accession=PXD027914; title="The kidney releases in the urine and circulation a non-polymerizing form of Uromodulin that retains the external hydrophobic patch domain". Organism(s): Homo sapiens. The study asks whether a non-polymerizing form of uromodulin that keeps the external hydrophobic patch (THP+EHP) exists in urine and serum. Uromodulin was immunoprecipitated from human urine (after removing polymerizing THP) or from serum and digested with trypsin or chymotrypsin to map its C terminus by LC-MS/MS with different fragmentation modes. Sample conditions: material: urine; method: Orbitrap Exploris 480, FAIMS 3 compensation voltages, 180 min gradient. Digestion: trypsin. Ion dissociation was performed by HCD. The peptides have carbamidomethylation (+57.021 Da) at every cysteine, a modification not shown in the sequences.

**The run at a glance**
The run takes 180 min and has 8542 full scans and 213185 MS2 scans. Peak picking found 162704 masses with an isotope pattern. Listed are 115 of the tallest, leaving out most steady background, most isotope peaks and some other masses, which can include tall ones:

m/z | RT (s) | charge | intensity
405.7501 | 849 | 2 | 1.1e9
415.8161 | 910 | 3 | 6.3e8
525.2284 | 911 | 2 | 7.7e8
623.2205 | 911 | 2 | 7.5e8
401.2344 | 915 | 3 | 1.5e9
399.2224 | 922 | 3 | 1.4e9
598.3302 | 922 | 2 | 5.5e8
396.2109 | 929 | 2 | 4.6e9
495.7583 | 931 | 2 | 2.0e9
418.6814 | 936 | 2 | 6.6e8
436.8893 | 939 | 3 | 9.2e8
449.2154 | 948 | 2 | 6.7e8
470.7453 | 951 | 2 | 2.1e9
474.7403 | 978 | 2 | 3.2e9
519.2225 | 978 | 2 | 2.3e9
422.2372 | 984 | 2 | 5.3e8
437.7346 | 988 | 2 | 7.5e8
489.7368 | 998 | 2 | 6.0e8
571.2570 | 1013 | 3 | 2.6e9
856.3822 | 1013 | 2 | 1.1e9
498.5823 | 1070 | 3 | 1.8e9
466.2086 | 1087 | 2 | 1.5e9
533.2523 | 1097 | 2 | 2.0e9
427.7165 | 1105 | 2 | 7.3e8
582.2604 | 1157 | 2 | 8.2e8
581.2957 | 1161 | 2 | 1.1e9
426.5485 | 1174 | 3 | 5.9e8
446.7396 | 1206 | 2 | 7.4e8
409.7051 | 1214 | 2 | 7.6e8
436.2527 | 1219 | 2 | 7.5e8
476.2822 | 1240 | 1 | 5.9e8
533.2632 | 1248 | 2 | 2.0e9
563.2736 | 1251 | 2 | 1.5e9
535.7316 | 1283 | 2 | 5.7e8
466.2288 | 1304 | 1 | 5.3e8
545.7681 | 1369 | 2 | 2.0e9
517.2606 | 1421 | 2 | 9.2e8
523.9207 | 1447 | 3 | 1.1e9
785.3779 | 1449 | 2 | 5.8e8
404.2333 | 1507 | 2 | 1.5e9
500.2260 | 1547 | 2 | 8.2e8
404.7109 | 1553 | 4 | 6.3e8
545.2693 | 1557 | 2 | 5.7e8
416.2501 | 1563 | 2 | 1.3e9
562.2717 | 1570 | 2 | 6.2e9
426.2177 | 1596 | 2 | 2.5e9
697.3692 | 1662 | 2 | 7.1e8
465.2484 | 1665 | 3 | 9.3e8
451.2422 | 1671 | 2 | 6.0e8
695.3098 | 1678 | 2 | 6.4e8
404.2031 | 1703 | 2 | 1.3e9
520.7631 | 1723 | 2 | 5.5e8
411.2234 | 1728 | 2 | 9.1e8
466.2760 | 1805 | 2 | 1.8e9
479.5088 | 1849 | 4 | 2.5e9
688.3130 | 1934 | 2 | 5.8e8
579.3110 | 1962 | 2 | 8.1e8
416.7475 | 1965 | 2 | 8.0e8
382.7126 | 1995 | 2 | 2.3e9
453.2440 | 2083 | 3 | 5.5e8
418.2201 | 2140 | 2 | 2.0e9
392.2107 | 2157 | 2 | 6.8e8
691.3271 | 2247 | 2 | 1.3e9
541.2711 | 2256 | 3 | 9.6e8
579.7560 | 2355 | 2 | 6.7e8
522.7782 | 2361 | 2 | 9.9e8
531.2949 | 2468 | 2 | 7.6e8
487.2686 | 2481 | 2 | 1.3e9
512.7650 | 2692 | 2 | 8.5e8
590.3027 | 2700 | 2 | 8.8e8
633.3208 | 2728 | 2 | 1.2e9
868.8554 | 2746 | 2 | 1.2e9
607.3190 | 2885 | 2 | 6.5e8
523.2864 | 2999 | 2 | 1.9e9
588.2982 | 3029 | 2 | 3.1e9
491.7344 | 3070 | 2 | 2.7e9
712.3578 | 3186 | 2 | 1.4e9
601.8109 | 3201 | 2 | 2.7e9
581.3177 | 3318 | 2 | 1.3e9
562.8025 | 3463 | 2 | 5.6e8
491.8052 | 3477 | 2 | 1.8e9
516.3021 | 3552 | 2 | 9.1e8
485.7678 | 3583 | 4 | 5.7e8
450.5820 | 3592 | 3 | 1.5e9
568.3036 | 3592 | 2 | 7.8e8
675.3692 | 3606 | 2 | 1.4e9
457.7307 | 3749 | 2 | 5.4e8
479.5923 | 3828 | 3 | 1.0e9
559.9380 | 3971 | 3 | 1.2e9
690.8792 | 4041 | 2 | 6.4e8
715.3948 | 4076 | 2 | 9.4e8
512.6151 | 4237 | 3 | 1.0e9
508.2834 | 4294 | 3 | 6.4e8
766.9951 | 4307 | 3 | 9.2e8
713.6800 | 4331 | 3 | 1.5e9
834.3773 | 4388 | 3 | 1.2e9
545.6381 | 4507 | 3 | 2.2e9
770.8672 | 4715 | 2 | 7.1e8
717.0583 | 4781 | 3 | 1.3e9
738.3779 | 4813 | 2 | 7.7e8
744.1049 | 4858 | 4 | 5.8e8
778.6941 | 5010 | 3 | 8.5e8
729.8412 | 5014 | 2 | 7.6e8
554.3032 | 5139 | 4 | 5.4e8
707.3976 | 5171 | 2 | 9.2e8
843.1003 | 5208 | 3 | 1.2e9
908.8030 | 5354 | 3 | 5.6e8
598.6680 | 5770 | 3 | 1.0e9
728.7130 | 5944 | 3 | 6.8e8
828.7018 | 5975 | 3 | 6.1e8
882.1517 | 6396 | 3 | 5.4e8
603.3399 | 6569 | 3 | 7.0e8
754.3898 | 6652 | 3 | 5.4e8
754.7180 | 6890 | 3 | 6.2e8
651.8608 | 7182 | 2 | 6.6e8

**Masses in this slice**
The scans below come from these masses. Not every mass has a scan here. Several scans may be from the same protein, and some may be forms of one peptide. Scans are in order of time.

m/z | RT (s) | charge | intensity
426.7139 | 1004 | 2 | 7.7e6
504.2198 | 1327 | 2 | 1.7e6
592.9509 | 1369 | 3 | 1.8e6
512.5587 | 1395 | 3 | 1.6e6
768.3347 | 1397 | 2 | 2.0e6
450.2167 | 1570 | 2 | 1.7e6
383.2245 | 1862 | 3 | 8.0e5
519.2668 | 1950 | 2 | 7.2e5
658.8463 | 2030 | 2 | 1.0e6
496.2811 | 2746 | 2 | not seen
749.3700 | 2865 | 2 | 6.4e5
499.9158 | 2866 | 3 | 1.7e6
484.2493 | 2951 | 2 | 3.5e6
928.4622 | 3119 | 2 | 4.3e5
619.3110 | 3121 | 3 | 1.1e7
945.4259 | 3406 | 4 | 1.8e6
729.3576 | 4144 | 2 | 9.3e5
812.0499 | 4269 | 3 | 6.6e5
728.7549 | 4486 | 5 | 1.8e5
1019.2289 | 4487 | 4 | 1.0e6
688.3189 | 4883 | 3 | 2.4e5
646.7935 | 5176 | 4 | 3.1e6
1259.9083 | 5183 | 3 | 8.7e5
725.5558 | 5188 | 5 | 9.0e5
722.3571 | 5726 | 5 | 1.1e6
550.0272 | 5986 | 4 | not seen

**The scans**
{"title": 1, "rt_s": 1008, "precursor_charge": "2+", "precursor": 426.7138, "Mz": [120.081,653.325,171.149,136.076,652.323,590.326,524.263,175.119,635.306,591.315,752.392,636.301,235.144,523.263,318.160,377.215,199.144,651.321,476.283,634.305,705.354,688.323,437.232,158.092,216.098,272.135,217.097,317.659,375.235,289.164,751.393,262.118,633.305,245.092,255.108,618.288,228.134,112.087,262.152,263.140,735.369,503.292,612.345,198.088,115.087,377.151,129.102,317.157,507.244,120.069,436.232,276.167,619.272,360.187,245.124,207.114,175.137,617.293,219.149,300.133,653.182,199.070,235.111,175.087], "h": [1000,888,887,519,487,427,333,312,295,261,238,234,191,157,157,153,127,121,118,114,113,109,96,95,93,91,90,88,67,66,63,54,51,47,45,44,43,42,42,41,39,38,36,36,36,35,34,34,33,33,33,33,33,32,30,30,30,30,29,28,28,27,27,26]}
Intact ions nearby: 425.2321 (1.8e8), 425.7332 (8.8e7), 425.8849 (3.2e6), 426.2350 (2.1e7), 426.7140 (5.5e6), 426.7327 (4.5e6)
Peak annotations: 112.087 immonium R-NH3 | 120.081 immonium F | 158.092 y1-NH3 | 175.119 y1 | 245.092 b2-NH3 | 262.118 b2 | 276.167 y2 | 360.187 y3-NH3 | 377.215 y3 | 476.283 y4 | 591.315 y5 | 688.323 y6-NH3 | 705.354 y6
Peptide candidates: {"FNDVTTR": 0.99}

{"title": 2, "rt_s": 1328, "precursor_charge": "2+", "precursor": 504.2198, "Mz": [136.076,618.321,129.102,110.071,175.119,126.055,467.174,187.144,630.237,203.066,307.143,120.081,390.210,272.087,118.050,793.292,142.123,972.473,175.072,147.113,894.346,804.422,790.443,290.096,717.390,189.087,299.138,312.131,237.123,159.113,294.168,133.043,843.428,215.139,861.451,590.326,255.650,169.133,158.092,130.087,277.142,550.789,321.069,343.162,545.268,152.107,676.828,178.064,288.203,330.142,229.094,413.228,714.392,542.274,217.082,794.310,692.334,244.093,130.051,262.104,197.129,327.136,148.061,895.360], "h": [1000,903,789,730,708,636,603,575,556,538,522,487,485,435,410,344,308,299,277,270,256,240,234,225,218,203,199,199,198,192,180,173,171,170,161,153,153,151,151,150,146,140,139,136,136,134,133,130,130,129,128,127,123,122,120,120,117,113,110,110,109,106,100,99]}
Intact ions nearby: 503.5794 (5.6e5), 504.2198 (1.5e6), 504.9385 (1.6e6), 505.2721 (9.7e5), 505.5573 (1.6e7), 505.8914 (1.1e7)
Peak annotations: 129.102 y1-H2O | 130.087 y1-NH3 | 133.043 immonium C(cam) | 136.076 immonium Y | 147.113 y1 | 187.144 a2 | 197.129 b2-H2O | 215.139 b2 | 307.143 y2 | 467.174 y3 | 630.237 y4 | 793.292 y5 | 894.346 y6
Peptide candidates: {"LTYYCCK": 0.99}

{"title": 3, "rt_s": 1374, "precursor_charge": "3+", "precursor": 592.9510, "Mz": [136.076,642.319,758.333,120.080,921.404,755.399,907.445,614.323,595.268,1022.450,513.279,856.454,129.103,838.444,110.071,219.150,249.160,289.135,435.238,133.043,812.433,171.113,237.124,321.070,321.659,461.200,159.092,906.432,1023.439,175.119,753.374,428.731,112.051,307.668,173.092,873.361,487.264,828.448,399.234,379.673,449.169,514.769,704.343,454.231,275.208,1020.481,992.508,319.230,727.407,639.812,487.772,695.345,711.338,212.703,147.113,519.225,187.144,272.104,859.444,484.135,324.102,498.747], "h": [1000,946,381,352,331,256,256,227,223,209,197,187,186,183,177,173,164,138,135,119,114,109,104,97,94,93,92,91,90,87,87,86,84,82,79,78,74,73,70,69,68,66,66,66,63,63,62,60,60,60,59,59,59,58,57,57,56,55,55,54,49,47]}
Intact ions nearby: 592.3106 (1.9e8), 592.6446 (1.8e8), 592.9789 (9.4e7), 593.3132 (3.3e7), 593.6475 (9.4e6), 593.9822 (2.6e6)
Peak annotations: 129.103 y1-H2O | 133.043 immonium C(cam) | 136.076 immonium Y | 147.113 y1 | 275.208 y2 | 289.135 internal-CK | 321.070 internal-CC | 321.659 b5 2+ | 324.102 internal-YC | 379.673 y5 2+ | 399.234 b3 | 428.731 b7 2+ | 435.238 y3 | 461.200 y6 2+ | 484.135 internal-YCC | 513.279 b4 | 595.268 y4 | 614.323 a5 | 642.319 b5 | 727.407 a6 | 755.399 b6 | 758.333 y5 | 838.444 b7-H2O | 856.454 b7 | 921.404 y6 | 1022.450 y7
Peptide candidates: {"LRENELTYYCCKK": 0.99}

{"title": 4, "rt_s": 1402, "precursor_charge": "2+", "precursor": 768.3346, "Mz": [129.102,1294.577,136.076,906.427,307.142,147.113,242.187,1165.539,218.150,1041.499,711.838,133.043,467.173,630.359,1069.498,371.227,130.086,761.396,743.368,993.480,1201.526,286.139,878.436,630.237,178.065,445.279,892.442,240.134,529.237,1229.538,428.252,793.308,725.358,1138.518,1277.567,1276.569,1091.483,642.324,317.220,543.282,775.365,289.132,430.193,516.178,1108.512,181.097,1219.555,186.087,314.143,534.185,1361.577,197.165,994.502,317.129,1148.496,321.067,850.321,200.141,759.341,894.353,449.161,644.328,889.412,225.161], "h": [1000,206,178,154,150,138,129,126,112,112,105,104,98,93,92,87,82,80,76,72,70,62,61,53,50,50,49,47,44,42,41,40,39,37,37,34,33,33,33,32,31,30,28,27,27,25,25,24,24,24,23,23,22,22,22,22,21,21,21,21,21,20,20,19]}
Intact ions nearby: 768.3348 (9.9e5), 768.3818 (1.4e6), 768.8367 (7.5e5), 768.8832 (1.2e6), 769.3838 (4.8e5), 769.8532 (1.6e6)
Relative to scan 2, the neutral mass is about 528.23 Da heavier. Recurring here: that scan's y1, y2, y3, y4, y5 and y6. Moved by the same mass: that scan's b2 to 743.368 (b6 here).
Peak annotations: 129.102 y1-H2O | 130.086 y1-NH3 | 133.043 immonium C(cam) | 136.076 immonium Y | 147.113 y1 | 289.132 y2-H2O | 307.142 y2 | 449.161 y3-H2O | 467.173 y3 | 529.237 b4 | 630.237 y4 | 642.324 b5 | 725.358 b6-H2O | 743.368 b6 | 759.341 precursor-H2O 2+ | 793.308 y5 | 878.436 a7 | 889.412 b7-NH3 | 894.353 y6 | 906.427 b7 | 1041.499 a8 | 1069.498 b8 | 1201.526 a9 | 1229.538 b9 | 1361.577 y10-H2O
Peptide candidates: {"RENELTYYCCK": 0.99}

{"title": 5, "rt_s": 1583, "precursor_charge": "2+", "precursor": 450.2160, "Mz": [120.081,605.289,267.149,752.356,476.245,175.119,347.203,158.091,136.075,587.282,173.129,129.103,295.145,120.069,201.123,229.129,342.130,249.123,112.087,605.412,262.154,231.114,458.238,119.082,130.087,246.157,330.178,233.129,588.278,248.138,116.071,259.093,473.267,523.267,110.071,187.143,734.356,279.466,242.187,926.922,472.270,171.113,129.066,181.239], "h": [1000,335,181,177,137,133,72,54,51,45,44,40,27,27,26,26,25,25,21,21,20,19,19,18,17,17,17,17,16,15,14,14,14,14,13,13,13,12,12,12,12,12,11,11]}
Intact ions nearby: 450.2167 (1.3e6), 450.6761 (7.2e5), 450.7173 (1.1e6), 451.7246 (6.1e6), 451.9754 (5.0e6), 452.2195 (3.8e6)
Peak annotations: 112.087 immonium R-NH3 | 120.081 immonium F | 158.091 y1-NH3 | 175.119 y1 | 229.129 y2-NH3 | 246.157 y2 | 259.093 internal-EE | 267.149 a2 | 295.145 b2 | 330.178 y3-NH3 | 347.203 y3 | 458.238 y4-H2O | 476.245 y4 | 587.282 y5-H2O | 605.289 y5 | 752.356 y6
Peptide candidates: {"FFEETAR": 0.99}

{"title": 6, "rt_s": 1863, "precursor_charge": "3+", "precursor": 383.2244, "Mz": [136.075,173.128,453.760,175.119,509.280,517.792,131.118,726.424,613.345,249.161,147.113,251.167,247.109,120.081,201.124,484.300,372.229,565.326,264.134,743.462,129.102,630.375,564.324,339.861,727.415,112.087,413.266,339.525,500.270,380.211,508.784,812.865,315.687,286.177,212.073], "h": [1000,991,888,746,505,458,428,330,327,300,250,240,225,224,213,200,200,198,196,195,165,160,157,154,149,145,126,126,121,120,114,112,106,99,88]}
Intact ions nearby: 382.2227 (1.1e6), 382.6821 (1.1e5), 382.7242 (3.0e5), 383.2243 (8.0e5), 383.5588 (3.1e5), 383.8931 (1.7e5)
Peak annotations: 112.087 immonium R-NH3 | 136.075 immonium Y | 175.119 y1 | 251.167 y4 2+ | 315.687 y5 2+ | 372.229 y6 2+ | 413.266 y3-NH3 | 453.760 y7 2+ | 484.300 y4-NH3 | 508.784 y8-H2O 2+ | 509.280 y8-NH3 2+ | 517.792 y8 2+ | 613.345 y5-NH3 | 630.375 y5 | 726.424 y6-NH3 | 743.462 y6
Peptide candidates: {"IQYLEAVRR": 0.99}

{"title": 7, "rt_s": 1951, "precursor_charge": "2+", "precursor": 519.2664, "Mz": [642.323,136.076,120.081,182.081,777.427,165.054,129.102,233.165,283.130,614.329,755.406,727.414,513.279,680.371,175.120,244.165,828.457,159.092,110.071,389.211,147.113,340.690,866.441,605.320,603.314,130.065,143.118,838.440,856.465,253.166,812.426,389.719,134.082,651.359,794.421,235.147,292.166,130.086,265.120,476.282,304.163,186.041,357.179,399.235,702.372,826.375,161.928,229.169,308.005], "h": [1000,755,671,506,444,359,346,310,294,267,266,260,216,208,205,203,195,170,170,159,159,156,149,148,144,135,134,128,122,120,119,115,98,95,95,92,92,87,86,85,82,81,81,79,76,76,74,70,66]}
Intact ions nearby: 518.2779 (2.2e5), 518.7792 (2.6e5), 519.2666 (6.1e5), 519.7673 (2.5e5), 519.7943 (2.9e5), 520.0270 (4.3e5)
Compared with scan 3, the neutral mass is about 739.31 Da lighter. Recurring here: that scan's b3, b4, b5 and b6. Moved by the same mass: scan 3's y7 to 283.130 (y2 here).
Peak annotations: 136.076 immonium Y | 182.081 y1 | 253.166 b2-NH3 | 265.120 y2-H2O | 283.130 y2 | 357.179 internal-NEL | 399.235 b3 | 513.279 b4 | 614.329 a5 | 642.323 b5 | 727.414 a6 | 755.406 b6 | 838.440 b7-H2O
Peptide candidates: {"LRENELTY": 0.99}

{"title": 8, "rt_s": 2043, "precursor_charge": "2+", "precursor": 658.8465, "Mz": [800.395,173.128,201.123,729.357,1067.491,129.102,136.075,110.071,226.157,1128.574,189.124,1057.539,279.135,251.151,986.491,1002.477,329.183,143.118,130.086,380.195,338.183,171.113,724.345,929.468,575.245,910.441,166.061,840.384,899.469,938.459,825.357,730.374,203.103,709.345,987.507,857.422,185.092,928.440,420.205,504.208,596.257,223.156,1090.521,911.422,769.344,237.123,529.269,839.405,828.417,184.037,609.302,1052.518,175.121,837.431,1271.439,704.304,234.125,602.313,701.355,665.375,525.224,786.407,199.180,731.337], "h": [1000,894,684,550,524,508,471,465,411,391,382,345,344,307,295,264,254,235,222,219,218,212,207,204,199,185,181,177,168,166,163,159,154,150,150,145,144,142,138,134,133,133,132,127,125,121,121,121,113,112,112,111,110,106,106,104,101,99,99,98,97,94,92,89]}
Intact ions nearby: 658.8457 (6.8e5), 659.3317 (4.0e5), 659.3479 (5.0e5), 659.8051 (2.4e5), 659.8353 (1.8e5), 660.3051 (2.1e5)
Peak annotations: 136.075 immonium Y | 171.113 y2-H2O | 173.128 a2 | 189.124 y2 | 201.123 b2 | 329.183 b3 | 504.208 internal-PDYGA | 529.269 b10 2+ | 575.245 internal-PDYGAA | 929.468 b8 | 986.491 b9 | 1057.539 b10 | 1128.574 b11
Peptide candidates: {"TVQPKPDYGAAVA": 0.99}

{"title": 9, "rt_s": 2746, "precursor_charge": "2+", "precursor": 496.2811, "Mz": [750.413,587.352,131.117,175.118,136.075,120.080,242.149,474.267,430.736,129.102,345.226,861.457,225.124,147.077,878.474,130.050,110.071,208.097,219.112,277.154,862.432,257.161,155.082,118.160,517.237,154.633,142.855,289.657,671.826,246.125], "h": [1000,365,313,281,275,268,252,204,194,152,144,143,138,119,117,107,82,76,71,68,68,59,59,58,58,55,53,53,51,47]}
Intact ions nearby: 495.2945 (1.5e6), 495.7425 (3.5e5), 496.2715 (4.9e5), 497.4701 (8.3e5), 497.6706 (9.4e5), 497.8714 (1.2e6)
Compared with scan 6, the neutral mass is about 156.10 Da lighter. Shared peaks include that scan's y1. Shifted by that mass: that scan's y5 to 474.267 (y4 here), y6 to 587.352 (y5 here).
Peak annotations: 136.075 immonium Y | 175.118 y1 | 225.124 b2-NH3 | 242.149 b2 | 257.161 y2-NH3 | 277.154 internal-YL | 345.226 y3 | 430.736 y7-H2O 2+ | 474.267 y4 | 587.352 y5 | 750.413 y6 | 861.457 y7-NH3 | 878.474 y7
Peptide candidates: {"IQYLEAVR": 0.99}

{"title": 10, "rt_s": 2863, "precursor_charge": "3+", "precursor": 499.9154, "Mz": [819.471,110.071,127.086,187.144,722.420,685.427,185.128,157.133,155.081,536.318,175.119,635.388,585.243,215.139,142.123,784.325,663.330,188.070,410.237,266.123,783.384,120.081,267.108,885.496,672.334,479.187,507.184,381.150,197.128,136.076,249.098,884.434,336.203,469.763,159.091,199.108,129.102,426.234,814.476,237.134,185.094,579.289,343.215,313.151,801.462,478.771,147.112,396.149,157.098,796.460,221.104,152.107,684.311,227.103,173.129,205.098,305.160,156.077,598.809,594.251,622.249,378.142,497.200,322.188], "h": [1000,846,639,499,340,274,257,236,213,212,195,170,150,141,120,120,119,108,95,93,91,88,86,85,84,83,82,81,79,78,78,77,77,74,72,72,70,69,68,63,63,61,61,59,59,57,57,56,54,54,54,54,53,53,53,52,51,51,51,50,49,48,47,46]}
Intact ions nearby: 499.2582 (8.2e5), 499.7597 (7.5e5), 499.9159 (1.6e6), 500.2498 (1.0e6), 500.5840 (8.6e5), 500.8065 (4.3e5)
Peak annotations: 110.071 immonium H | 120.081 immonium F | 127.086 a2 | 155.081 b2 | 157.098 internal-PS-CO | 175.119 y1 | 185.094 internal-PS | 187.144 internal-TL-CO | 197.128 internal-TL-H2O | 199.108 internal-PE-CO | 215.139 internal-TL | 227.103 internal-PE | 249.098 internal-EH-H2O | 267.108 internal-EH | 305.160 y2-NH3 | 322.188 y2 | 378.142 internal-EEH-H2O | 396.149 internal-EEH | 410.237 y7 2+ | 469.763 y8-H2O 2+ | 478.771 y8 2+ | 536.318 y4 | 598.809 y10-H2O 2+ | 622.249 internal-PEEEH | 635.388 y5 | 663.330 y11-H2O 2+ | 672.334 y11 2+ | 722.420 y6 | 801.462 y7-H2O | 819.471 y7
Peptide candidates: {"GPEEEHPSVTLFR": 0.99}

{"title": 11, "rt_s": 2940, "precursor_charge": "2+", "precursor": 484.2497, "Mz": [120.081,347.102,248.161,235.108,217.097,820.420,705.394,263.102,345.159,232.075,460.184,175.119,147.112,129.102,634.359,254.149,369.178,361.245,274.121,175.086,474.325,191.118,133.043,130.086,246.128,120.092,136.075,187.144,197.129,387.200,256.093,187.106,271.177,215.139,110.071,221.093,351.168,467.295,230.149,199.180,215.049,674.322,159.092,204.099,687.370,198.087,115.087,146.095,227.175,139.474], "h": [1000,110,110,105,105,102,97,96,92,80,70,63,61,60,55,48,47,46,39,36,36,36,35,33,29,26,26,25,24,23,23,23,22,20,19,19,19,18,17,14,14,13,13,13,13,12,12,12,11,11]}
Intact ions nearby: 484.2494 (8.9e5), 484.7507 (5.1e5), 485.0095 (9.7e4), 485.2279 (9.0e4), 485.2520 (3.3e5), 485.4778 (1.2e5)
Peak annotations: 120.081 immonium F | 129.102 y1-H2O | 130.086 y1-NH3 | 133.043 immonium C(cam) | 147.112 y1 | 187.144 internal-IT-CO | 197.129 internal-IT-H2O | 199.180 internal-LI-CO | 215.139 internal-IT | 227.175 internal-LI | 230.149 y2-H2O | 232.075 internal-AC | 235.108 a2 | 246.128 internal-CL-CO | 248.161 y2 | 263.102 b2 | 274.121 internal-CL | 345.159 internal-ACL | 347.102 internal-DAC | 361.245 y3 | 460.184 internal-DACL | 474.325 y4 | 634.359 y5 | 705.394 y6 | 820.420 y7
Peptide candidates: {"FDACLITK": 0.99}

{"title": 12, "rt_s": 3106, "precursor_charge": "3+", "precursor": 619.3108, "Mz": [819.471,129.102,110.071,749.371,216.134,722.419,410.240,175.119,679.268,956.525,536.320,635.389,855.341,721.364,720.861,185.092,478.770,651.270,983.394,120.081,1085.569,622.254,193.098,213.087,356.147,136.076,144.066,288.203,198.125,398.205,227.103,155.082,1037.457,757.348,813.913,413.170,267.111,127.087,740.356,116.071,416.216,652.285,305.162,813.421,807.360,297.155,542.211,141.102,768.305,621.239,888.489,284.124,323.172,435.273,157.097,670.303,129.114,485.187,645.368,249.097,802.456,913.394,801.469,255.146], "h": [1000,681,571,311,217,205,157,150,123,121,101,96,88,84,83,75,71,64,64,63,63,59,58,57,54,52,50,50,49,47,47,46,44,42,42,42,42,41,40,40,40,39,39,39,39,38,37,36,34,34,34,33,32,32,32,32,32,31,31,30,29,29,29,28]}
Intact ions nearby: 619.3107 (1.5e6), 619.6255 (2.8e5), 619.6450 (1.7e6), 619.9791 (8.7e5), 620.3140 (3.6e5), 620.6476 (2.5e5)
Against scan 10, this peptide measures about 358.19 Da heavier. The peaks in common include scan 10's y1, y4, y5, y6, y7, y7 2+ and y8 2+.
Peak annotations: 110.071 immonium H | 116.071 a1 | 120.081 immonium F | 127.087 internal-GP-CO | 129.114 immonium R | 144.066 b1 | 155.082 internal-GP | 157.097 internal-PS-CO | 175.119 y1 | 185.092 internal-PS | 198.125 internal-SK-H2O | 213.087 b2-H2O | 216.134 internal-SK | 227.103 internal-PE | 249.097 internal-EH-H2O | 267.111 internal-EH | 284.124 internal-GPE | 305.162 y2-NH3 | 356.147 internal-PEE | 398.205 b4-H2O | 410.240 y7 2+ | 413.170 internal-GPEE | 416.216 b4 | 435.273 y3 | 478.770 y8 2+ | 485.187 internal-PEEE | 536.320 y4 | 635.389 y5 | 652.285 b12-NH3 2+ | 720.861 y12 2+ | 721.364 y12 2+ isotope | 722.419 y6 | 740.356 y13-H2O 2+ | 749.371 y13 2+ | 801.469 y7-H2O | 802.456 y7-NH3 | 813.421 y14 2+ | 819.471 y7 | 956.525 y8 | 1037.457 b9 | 1085.569 y9
Peptide candidates: {"[+42.0106]-TSKGPEEEHPSVTLFR": 0.99}

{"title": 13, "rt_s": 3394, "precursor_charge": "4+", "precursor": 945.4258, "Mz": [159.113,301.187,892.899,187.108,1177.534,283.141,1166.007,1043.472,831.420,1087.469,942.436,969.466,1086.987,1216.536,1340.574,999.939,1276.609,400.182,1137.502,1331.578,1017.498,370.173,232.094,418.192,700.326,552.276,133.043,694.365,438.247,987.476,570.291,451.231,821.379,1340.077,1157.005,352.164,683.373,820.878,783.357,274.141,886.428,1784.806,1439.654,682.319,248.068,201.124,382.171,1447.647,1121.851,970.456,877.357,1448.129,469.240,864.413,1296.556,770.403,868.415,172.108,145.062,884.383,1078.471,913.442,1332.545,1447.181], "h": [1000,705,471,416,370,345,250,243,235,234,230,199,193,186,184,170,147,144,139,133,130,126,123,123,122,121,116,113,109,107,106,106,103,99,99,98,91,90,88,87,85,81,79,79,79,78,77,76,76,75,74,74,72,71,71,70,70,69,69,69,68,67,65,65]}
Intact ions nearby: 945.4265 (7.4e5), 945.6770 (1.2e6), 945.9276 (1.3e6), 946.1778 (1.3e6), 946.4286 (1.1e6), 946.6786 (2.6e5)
Peak annotations: 133.043 immonium C(cam) | 145.062 internal-SG | 159.113 a2 | 187.108 b2 | 201.124 internal-VT | 232.094 internal-SGS | 248.068 internal-SC | 274.141 b3 | 283.141 internal-PGQ | 301.187 y3 | 370.173 internal-SPGQ | 400.182 b5-H2O | 418.192 b5 | 438.247 y4 | 469.240 internal-PGQSV | 570.291 internal-PGQSVT | 682.319 b8-H2O | 694.365 y6 | 700.326 b8 | 868.415 b10-H2O | 884.383 y15-NH3 2+ | 886.428 b10 | 892.899 y15 2+ | 942.436 y16 2+ | 969.466 b11-H2O | 970.456 b11-NH3 | 987.476 b11 | 999.939 y17 2+ | 1043.472 y18 2+ | 1078.471 y19-NH3 2+ | 1086.987 y19 2+ | 1137.502 y20 2+ | 1157.005 y21-H2O 2+ | 1166.007 y21 2+ | 1216.536 y22 2+ | 1296.556 y23 2+ | 1331.578 y24-NH3 2+ | 1340.077 y24 2+ | 1340.574 y24 2+ isotope | 1784.806 y15
Peptide candidates: {"SVSGSPGQSVTISCTGTSSDVGGYN[+0.9840]YVSWYQQHPGK": 0.80, "something else": 0.20}

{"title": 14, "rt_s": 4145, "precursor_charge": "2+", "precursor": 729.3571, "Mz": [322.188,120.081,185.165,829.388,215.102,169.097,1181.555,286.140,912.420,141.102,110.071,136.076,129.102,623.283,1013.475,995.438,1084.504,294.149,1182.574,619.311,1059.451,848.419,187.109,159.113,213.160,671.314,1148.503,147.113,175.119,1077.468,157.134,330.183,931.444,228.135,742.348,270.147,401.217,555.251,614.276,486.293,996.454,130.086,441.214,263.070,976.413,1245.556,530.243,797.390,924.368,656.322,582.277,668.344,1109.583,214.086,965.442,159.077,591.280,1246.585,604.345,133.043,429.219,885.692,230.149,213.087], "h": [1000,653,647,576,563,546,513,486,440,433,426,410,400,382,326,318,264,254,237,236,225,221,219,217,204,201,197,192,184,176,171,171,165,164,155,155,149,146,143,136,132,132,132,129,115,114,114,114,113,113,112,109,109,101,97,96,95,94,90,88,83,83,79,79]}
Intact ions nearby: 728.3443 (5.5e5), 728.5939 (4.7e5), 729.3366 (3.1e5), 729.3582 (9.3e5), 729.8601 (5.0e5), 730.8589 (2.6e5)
Peak annotations: 120.081 immonium F | 175.119 y1 | 185.165 a2 | 213.160 b2 | 270.147 internal-PAT | 322.188 y2 | 591.280 y11-CH4SO 2+ | 614.276 y11-H2O 2+ | 623.283 y11 2+ | 671.314 y5 | 742.348 y6 | 829.388 y7 | 912.420 y8-CH4SO | 976.413 y8 | 1013.475 y9-CH4SO | 1059.451 y9-H2O | 1077.468 y9 | 1084.504 y10-CH4SO | 1148.503 y10 | 1181.555 y11-CH4SO | 1245.556 y11
Peptide candidates: {"VIPATM[+15.9949]SASFDFR": 0.99}

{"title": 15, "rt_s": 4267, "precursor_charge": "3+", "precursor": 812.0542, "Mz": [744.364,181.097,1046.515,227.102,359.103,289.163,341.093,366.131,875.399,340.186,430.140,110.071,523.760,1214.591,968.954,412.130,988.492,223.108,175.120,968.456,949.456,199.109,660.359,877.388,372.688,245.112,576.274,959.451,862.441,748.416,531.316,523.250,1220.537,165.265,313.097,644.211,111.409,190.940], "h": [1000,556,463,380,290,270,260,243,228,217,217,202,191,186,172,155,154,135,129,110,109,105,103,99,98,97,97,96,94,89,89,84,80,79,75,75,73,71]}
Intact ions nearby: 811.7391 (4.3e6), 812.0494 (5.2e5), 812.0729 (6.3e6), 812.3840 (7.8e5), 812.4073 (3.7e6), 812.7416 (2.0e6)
Peak annotations: 175.120 y1 | 289.163 y2 | 340.186 internal-LEP | 372.688 y7 2+ | 576.274 y5 | 744.364 y7 | 875.399 y8 | 877.388 b7 | 988.492 y9 | 1214.591 y11
Peptide candidates: {"VCKDM[+15.9949]NLTLEPEIMPAATDNR": 0.90}

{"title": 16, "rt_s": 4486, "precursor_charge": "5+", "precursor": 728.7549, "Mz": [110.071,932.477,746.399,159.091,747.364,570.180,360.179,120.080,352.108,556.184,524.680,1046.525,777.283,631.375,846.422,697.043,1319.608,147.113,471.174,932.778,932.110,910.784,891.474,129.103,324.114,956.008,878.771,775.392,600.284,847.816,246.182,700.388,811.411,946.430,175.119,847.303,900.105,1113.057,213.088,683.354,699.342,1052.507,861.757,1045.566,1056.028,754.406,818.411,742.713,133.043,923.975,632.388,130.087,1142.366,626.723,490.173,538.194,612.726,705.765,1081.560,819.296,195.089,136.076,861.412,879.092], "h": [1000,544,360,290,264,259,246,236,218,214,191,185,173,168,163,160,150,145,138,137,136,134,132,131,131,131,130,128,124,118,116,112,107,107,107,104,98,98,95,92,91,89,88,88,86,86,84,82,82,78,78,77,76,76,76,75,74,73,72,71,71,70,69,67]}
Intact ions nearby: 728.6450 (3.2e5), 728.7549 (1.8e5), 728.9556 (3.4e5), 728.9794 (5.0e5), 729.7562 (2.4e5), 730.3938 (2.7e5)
Peak annotations: 110.071 immonium H | 120.080 immonium F | 175.119 y1 | 471.174 internal-PDEE | 600.284 b5 | 683.354 b6-CH4SO | 700.388 y11 2+ | 747.364 b6 | 754.406 y6-H2O | 775.392 y20 3+ | 818.411 y21 3+ | 846.422 b7 | 861.412 y22 3+ | 932.110 y24 3+ | 1056.028 y17 2+ | 1113.057 y19 2+
Peptide candidates: {"TIHM[+15.9949]TFVPDEEVGGHQGM[+15.9949]ELFVQRPEFHALR": 0.90}

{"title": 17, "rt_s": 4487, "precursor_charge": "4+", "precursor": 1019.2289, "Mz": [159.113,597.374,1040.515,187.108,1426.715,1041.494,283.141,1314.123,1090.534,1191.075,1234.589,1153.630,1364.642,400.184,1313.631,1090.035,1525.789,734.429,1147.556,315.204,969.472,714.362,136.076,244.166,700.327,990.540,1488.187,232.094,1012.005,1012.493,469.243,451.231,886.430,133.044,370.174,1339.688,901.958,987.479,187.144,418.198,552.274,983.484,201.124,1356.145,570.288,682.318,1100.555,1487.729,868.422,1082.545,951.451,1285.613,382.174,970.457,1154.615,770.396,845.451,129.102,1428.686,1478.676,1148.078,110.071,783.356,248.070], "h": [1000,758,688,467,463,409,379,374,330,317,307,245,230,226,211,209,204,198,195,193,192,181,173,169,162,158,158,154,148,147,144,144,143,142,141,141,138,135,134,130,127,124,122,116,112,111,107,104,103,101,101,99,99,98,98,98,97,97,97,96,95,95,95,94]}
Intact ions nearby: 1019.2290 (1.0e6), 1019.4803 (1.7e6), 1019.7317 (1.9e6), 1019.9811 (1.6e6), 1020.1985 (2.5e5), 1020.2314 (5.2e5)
Peak annotations: 110.071 immonium H | 129.102 y1-H2O | 133.044 immonium C(cam) | 136.076 immonium Y | 159.113 a2 | 187.108 b2 | 201.124 internal-VT | 232.094 internal-SGS | 244.166 y2 | 248.070 internal-SC | 283.141 internal-PGQ | 315.204 y3 | 370.174 internal-SPGQ | 400.184 b5-H2O | 418.198 b5 | 469.243 internal-PGQSV | 570.288 internal-PGQSVT | 597.374 y6 | 682.318 b8-H2O | 700.327 b8 | 734.429 y7 | 845.451 y8-NH3 | 868.422 b10-H2O | 886.430 b10 | 901.958 y15 2+ | 969.472 b11-H2O | 970.457 b11-NH3 | 983.484 y16 2+ | 987.479 b11 | 990.540 y9 | 1012.005 y17 2+ | 1040.515 y18 2+ | 1082.545 b12-H2O | 1090.035 y19 2+ | 1090.534 y19 2+ isotope | 1100.555 b12 | 1147.556 y20 2+ | 1153.630 y10 | 1191.075 y21 2+ | 1234.589 y22 2+ | 1313.631 y24 2+ | 1314.123 y24 2+ isotope | 1339.688 y11 | 1426.715 y12 | 1478.676 y27-H2O 2+ | 1525.789 y13
Peptide candidates: {"SVSGSPGQSVTISCTGTSSDVGGYNYVSWYQQHPGKAPK": 0.99}

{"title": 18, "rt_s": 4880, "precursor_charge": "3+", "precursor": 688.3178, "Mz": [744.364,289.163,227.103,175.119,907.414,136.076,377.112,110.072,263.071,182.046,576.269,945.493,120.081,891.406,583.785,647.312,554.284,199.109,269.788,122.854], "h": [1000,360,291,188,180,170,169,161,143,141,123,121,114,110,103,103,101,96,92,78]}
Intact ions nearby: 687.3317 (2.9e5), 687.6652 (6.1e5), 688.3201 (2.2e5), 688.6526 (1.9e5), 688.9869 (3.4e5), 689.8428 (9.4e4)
Against scan 15, this peptide measures about 371.21 Da lighter. The peaks in common include scan 15's y1, y2, y5 and y7.
Peak annotations: 175.119 y1 | 199.109 internal-EP-CO | 227.103 internal-EP | 263.071 b2 | 289.163 y2 | 377.112 b3 | 576.269 y5 | 647.312 y6 | 744.364 y7 | 891.406 y8
Peptide candidates: {"DM[+15.9949]NLTLEPEIM[+15.9949]PAATDNR": 0.90}

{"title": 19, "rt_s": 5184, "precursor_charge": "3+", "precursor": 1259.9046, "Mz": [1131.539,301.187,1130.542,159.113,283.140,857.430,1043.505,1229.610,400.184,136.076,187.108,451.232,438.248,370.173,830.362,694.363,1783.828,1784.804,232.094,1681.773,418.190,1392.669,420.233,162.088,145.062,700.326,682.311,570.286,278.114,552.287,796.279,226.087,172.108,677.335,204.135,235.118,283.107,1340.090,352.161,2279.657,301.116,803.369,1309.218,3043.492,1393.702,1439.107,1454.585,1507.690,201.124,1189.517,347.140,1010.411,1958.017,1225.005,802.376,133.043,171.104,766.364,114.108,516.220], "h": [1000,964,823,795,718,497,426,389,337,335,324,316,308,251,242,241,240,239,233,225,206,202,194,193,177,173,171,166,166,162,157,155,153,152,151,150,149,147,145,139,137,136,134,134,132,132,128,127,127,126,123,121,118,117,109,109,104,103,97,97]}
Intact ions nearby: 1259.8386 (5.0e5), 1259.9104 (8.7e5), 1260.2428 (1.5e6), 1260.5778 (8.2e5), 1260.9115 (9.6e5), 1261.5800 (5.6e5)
Relative to scan 17, this peptide measures about 296.19 Da lighter. The peaks in common include that scan's b2, b5 and b8. Shifted by that mass: that scan's y6 to 301.187 (y3 here), y9 to 694.363 (y6 here), y10 to 857.430 (y7 here), y11 to 1043.505 (y8 here), y12 to 1130.542 (y9 here).
Peak annotations: 133.043 immonium C(cam) | 136.076 immonium Y | 145.062 internal-SG | 159.113 a2 | 187.108 b2 | 201.124 internal-VT | 204.135 y2 | 232.094 internal-SGS | 235.118 internal-HP | 278.114 internal-YN | 283.140 internal-PGQ | 301.187 y3 | 370.173 internal-SPGQ | 400.184 b5-H2O | 418.190 b5 | 420.233 y4-H2O | 438.248 y4 | 570.286 internal-PGQSVT | 677.335 y6-NH3 | 682.311 b8-H2O | 694.363 y6 | 700.326 b8 | 857.430 y7 | 1043.505 y8 | 1130.542 y9 | 1131.539 y9 isotope | 1229.610 y10 | 1392.669 y11 | 1783.828 y15
Peptide candidates: {"SVSGSPGQSVTISCTGTSSDVGGYNYVSWYQQHPGK": 0.90}

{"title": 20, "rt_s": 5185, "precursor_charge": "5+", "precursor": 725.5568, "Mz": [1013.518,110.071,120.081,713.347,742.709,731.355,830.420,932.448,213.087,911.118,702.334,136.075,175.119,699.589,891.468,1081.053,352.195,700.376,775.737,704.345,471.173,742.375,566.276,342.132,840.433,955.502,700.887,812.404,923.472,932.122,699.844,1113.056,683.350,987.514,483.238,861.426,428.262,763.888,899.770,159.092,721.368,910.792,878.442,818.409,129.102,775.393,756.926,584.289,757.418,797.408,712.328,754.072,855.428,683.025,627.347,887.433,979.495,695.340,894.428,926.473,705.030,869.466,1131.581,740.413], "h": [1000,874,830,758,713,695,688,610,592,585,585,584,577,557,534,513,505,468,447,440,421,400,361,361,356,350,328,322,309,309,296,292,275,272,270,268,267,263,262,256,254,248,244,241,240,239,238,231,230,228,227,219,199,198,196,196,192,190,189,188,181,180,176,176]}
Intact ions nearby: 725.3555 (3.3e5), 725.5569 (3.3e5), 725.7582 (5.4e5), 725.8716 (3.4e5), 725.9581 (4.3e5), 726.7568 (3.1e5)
Relative to scan 16, the neutral mass is about 15.99 Da lighter. The peaks in common include scan 16's y1, y11 2+, y19 2+, y20 3+, y21 3+, y22 3+ and y24 3+. Shifted by that mass: that scan's b5 to 584.289, b7 to 830.420.
Peak annotations: 110.071 immonium H | 120.081 immonium F | 175.119 y1 | 213.087 internal-PD | 342.132 internal-PDE | 352.195 b3 | 471.173 internal-PDEE | 483.238 b4 | 566.276 b5-H2O | 584.289 b5 | 700.376 y11 2+ | 704.345 y17 3+ | 713.347 b6-H2O | 731.355 b6 | 742.375 y19 3+ | 742.709 y19 3+ isotope | 756.926 y12 2+ | 775.393 y20 3+ | 812.404 b7-H2O | 818.409 y21 3+ | 830.420 b7 | 861.426 y22 3+ | 869.466 y7 | 899.770 y23 3+ | 923.472 y15 2+ | 932.122 y24 3+ | 932.448 y24 3+ isotope | 955.502 y16-CH4SO 2+ | 987.514 y16 2+ | 1081.053 y19-CH4SO 2+ | 1113.056 y19 2+
Peptide candidates: {"TIHMTFVPDEEVGGHQGM[+15.9949]ELFVQRPEFHALR": 0.99}

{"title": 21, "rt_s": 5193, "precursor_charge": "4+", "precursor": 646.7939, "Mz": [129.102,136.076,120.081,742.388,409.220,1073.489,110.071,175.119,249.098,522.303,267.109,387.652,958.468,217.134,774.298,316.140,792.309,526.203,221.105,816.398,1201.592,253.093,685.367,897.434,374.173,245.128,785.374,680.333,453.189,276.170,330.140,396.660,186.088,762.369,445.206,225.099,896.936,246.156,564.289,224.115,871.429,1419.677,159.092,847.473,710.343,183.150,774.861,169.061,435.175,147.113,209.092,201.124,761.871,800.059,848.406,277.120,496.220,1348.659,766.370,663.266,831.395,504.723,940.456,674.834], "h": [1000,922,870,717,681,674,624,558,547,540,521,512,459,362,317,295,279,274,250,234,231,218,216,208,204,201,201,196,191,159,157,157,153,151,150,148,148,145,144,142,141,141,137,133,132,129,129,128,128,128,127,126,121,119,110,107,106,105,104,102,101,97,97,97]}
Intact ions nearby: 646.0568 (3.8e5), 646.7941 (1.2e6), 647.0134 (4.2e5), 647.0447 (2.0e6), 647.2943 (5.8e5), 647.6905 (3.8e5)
Peak annotations: 110.071 immonium H | 120.081 immonium F | 136.076 immonium Y | 159.092 immonium W | 175.119 y1 | 217.134 internal-PF-CO | 225.099 internal-SH | 245.128 internal-PF | 246.156 y2 | 249.098 b2-H2O | 253.093 internal-HD | 267.109 b2 | 276.170 internal-FK | 277.120 internal-FE | 330.140 b5-H2O 2+ | 374.173 internal-PFE | 387.652 b6-H2O 2+ | 396.660 b6 2+ | 409.220 y3 | 435.175 b3-H2O | 445.206 internal-PFEA | 453.189 b3 | 522.303 y4 | 526.203 internal-WSHD | 674.834 y11 2+ | 685.367 y5 | 710.343 y12 2+ | 742.388 y6 | 766.370 y13-NH3 2+ | 774.298 b6-H2O | 774.861 y13 2+ | 792.309 b6 | 848.406 y14 2+ | 871.429 y7 | 896.936 y15 2+ | 897.434 y15 2+ isotope | 940.456 y8-H2O | 958.468 y8 | 1073.489 y9 | 1201.592 y10 | 1348.659 y11 | 1419.677 y12
Peptide candidates: {"EHWSHDPFEAFKDSEGYIYAR": 0.99}

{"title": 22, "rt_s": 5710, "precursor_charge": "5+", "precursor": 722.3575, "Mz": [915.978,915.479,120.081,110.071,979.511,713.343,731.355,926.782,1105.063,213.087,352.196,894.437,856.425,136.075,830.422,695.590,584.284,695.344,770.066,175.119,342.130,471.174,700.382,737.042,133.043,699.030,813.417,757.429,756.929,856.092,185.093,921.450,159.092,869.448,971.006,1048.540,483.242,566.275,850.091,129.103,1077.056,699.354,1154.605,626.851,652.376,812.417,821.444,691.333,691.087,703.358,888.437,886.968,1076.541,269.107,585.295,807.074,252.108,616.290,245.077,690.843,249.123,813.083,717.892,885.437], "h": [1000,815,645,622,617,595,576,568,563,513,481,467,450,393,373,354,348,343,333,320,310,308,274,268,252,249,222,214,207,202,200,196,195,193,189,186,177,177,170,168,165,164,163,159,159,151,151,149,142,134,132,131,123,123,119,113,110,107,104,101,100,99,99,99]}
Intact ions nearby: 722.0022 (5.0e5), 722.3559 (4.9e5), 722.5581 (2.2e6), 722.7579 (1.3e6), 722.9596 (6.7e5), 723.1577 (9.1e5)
Against scan 20, the neutral mass is about 16.00 Da lighter. Shared peaks include scan 20's b4, b5, b6, b7, y1, y7, y11 2+ and y12 2+. Shifted by that mass, divided by the ion's charge: that scan's y15 2+ to 915.479, y16 2+ to 979.511, y17 3+ to 699.030, y19 2+ to 1105.063, y19 3+ to 737.042.
Peak annotations: 110.071 immonium H | 120.081 immonium F | 175.119 y1 | 185.093 internal-PD-CO | 213.087 internal-PD | 245.077 internal-DE | 249.123 internal-TF | 252.108 internal-GGH | 269.107 internal-HM | 342.130 internal-PDE | 352.196 b3 | 471.174 internal-PDEE | 483.242 b4 | 566.275 b5-H2O | 584.284 b5 | 626.851 y10 2+ | 691.333 b12-H2O 2+ | 699.030 y17 3+ | 700.382 y11 2+ | 703.358 a6 | 713.343 b6-H2O | 731.355 b6 | 737.042 y19 3+ | 756.929 y12 2+ | 757.429 y12 2+ isotope | 770.066 y20 3+ | 812.417 b7-H2O | 813.083 y21 3+ | 813.417 y21 3+ isotope | 821.444 y13 2+ | 830.422 b7 | 856.092 y22 3+ | 856.425 y22 3+ isotope | 869.448 y7 | 886.968 y14 2+ | 894.437 y23 3+ | 915.479 y15 2+ | 915.978 y15 2+ isotope | 926.782 y24 3+ | 971.006 y16-NH3 2+ | 979.511 y16 2+ | 1076.541 y18 2+ | 1105.063 y19 2+ | 1154.605 y20 2+
Peptide candidates: {"TIHMTFVPDEEVGGHQGMELFVQRPEFHALR": 0.99}

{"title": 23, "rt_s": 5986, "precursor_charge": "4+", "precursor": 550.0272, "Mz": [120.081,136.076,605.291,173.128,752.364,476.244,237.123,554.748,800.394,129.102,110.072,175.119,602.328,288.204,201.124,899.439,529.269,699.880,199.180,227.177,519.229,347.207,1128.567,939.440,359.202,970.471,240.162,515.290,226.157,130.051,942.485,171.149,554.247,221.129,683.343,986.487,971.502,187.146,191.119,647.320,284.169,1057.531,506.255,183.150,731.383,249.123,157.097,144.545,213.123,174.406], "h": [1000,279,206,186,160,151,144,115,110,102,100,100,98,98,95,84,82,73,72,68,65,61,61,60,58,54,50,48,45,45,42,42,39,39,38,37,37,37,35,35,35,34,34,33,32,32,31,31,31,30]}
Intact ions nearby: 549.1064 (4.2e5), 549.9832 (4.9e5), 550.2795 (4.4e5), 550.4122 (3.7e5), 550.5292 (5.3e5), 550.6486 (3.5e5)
Compared with scan 8, the neutral mass is about 880.40 Da heavier. Recurring here: that scan's b2, b9, b10, b10 2+ and b11.
Peak annotations: 120.081 immonium F | 136.076 immonium Y | 173.128 a2 | 175.119 y1 | 201.124 b2 | 226.157 internal-PK | 347.207 y3 | 476.244 y4 | 529.269 b10 2+ | 605.291 y5 | 752.364 y6 | 899.439 y7 | 970.471 y8 | 986.487 b9 | 1057.531 b10 | 1128.567 b11
Peptide candidates: {"TVQPKPDYGAAVAFFEETAR": 0.99}

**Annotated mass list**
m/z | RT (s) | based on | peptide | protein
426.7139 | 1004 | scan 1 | FNDVTTR | CD59
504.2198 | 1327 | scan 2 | LTYYCCK | CD59
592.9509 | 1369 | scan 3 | LRENELTYYCCKK | CD59
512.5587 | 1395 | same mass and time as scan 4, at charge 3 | RENELTYYCCK | CD59
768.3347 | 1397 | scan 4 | RENELTYYCCK | CD59
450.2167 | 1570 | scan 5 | FFEETAR | ACY1
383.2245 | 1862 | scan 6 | IQYLEAVRR | ACY1
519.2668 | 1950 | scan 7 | LRENELTY | CD59
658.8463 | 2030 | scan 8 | TVQPKPDYGAAVA | ACY1
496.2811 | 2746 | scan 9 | IQYLEAVR | ACY1
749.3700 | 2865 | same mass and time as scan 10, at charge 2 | GPEEEHPSVTLFR | ACY1
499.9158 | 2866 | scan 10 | GPEEEHPSVTLFR | ACY1
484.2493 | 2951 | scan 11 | FDACLITK | CD59
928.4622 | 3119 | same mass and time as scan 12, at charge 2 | [+42.0106]-TSKGPEEEHPSVTLFR | ACY1
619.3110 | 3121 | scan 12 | [+42.0106]-TSKGPEEEHPSVTLFR | ACY1
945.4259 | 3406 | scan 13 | SVSGSPGQSVTISCTGTSSDVGGYN[+0.9840]YVSWYQQHPGK (uncertain) | IGLV2-11, if the peptide is right
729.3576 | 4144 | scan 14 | VIPATM[+15.9949]SASFDFR | ACY1
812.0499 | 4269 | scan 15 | VCKDM[+15.9949]NLTLEPEIMPAATDNR | ACY1
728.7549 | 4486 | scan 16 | TIHM[+15.9949]TFVPDEEVGGHQGM[+15.9949]ELFVQRPEFHALR | ACY1
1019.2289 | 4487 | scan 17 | SVSGSPGQSVTISCTGTSSDVGGYNYVSWYQQHPGKAPK | IGLV2-11
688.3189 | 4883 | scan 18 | DM[+15.9949]NLTLEPEIM[+15.9949]PAATDNR | ACY1
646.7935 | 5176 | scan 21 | EHWSHDPFEAFKDSEGYIYAR | ACY1
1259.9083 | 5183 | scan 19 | SVSGSPGQSVTISCTGTSSDVGGYNYVSWYQQHPGK | IGLV2-11
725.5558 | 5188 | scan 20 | TIHMTFVPDEEVGGHQGM[+15.9949]ELFVQRPEFHALR | ACY1
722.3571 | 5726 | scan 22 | TIHMTFVPDEEVGGHQGMELFVQRPEFHALR | ACY1
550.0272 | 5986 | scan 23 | TVQPKPDYGAAVAFFEETAR | ACY1

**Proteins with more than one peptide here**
- Scans 1, 2, 3, 4, 7 and 11: 6 peptides of CD59 glycoprotein (CD59, P13987). These scans cover residues 48-55 and 72-91 of its 128 residues.
- Scans 5, 6, 8, 9, 10, 12, 14, 15, 16, 18, 20, 21, 22 and 23: 12 peptides of Aminoacylase-1 (ACY1, Q03154). These scans cover residues 2-17, 24-43, 89-109, 119-127, 138-168, 264-276 and 330-350 of its 408 residues.
- Scans 17 and 19: 2 peptides of Immunoglobulin lambda variable 2-11 (IGLV2-11, P01706). These scans cover residues 28-66 of its 119 residues. Scan 13 may belong here too.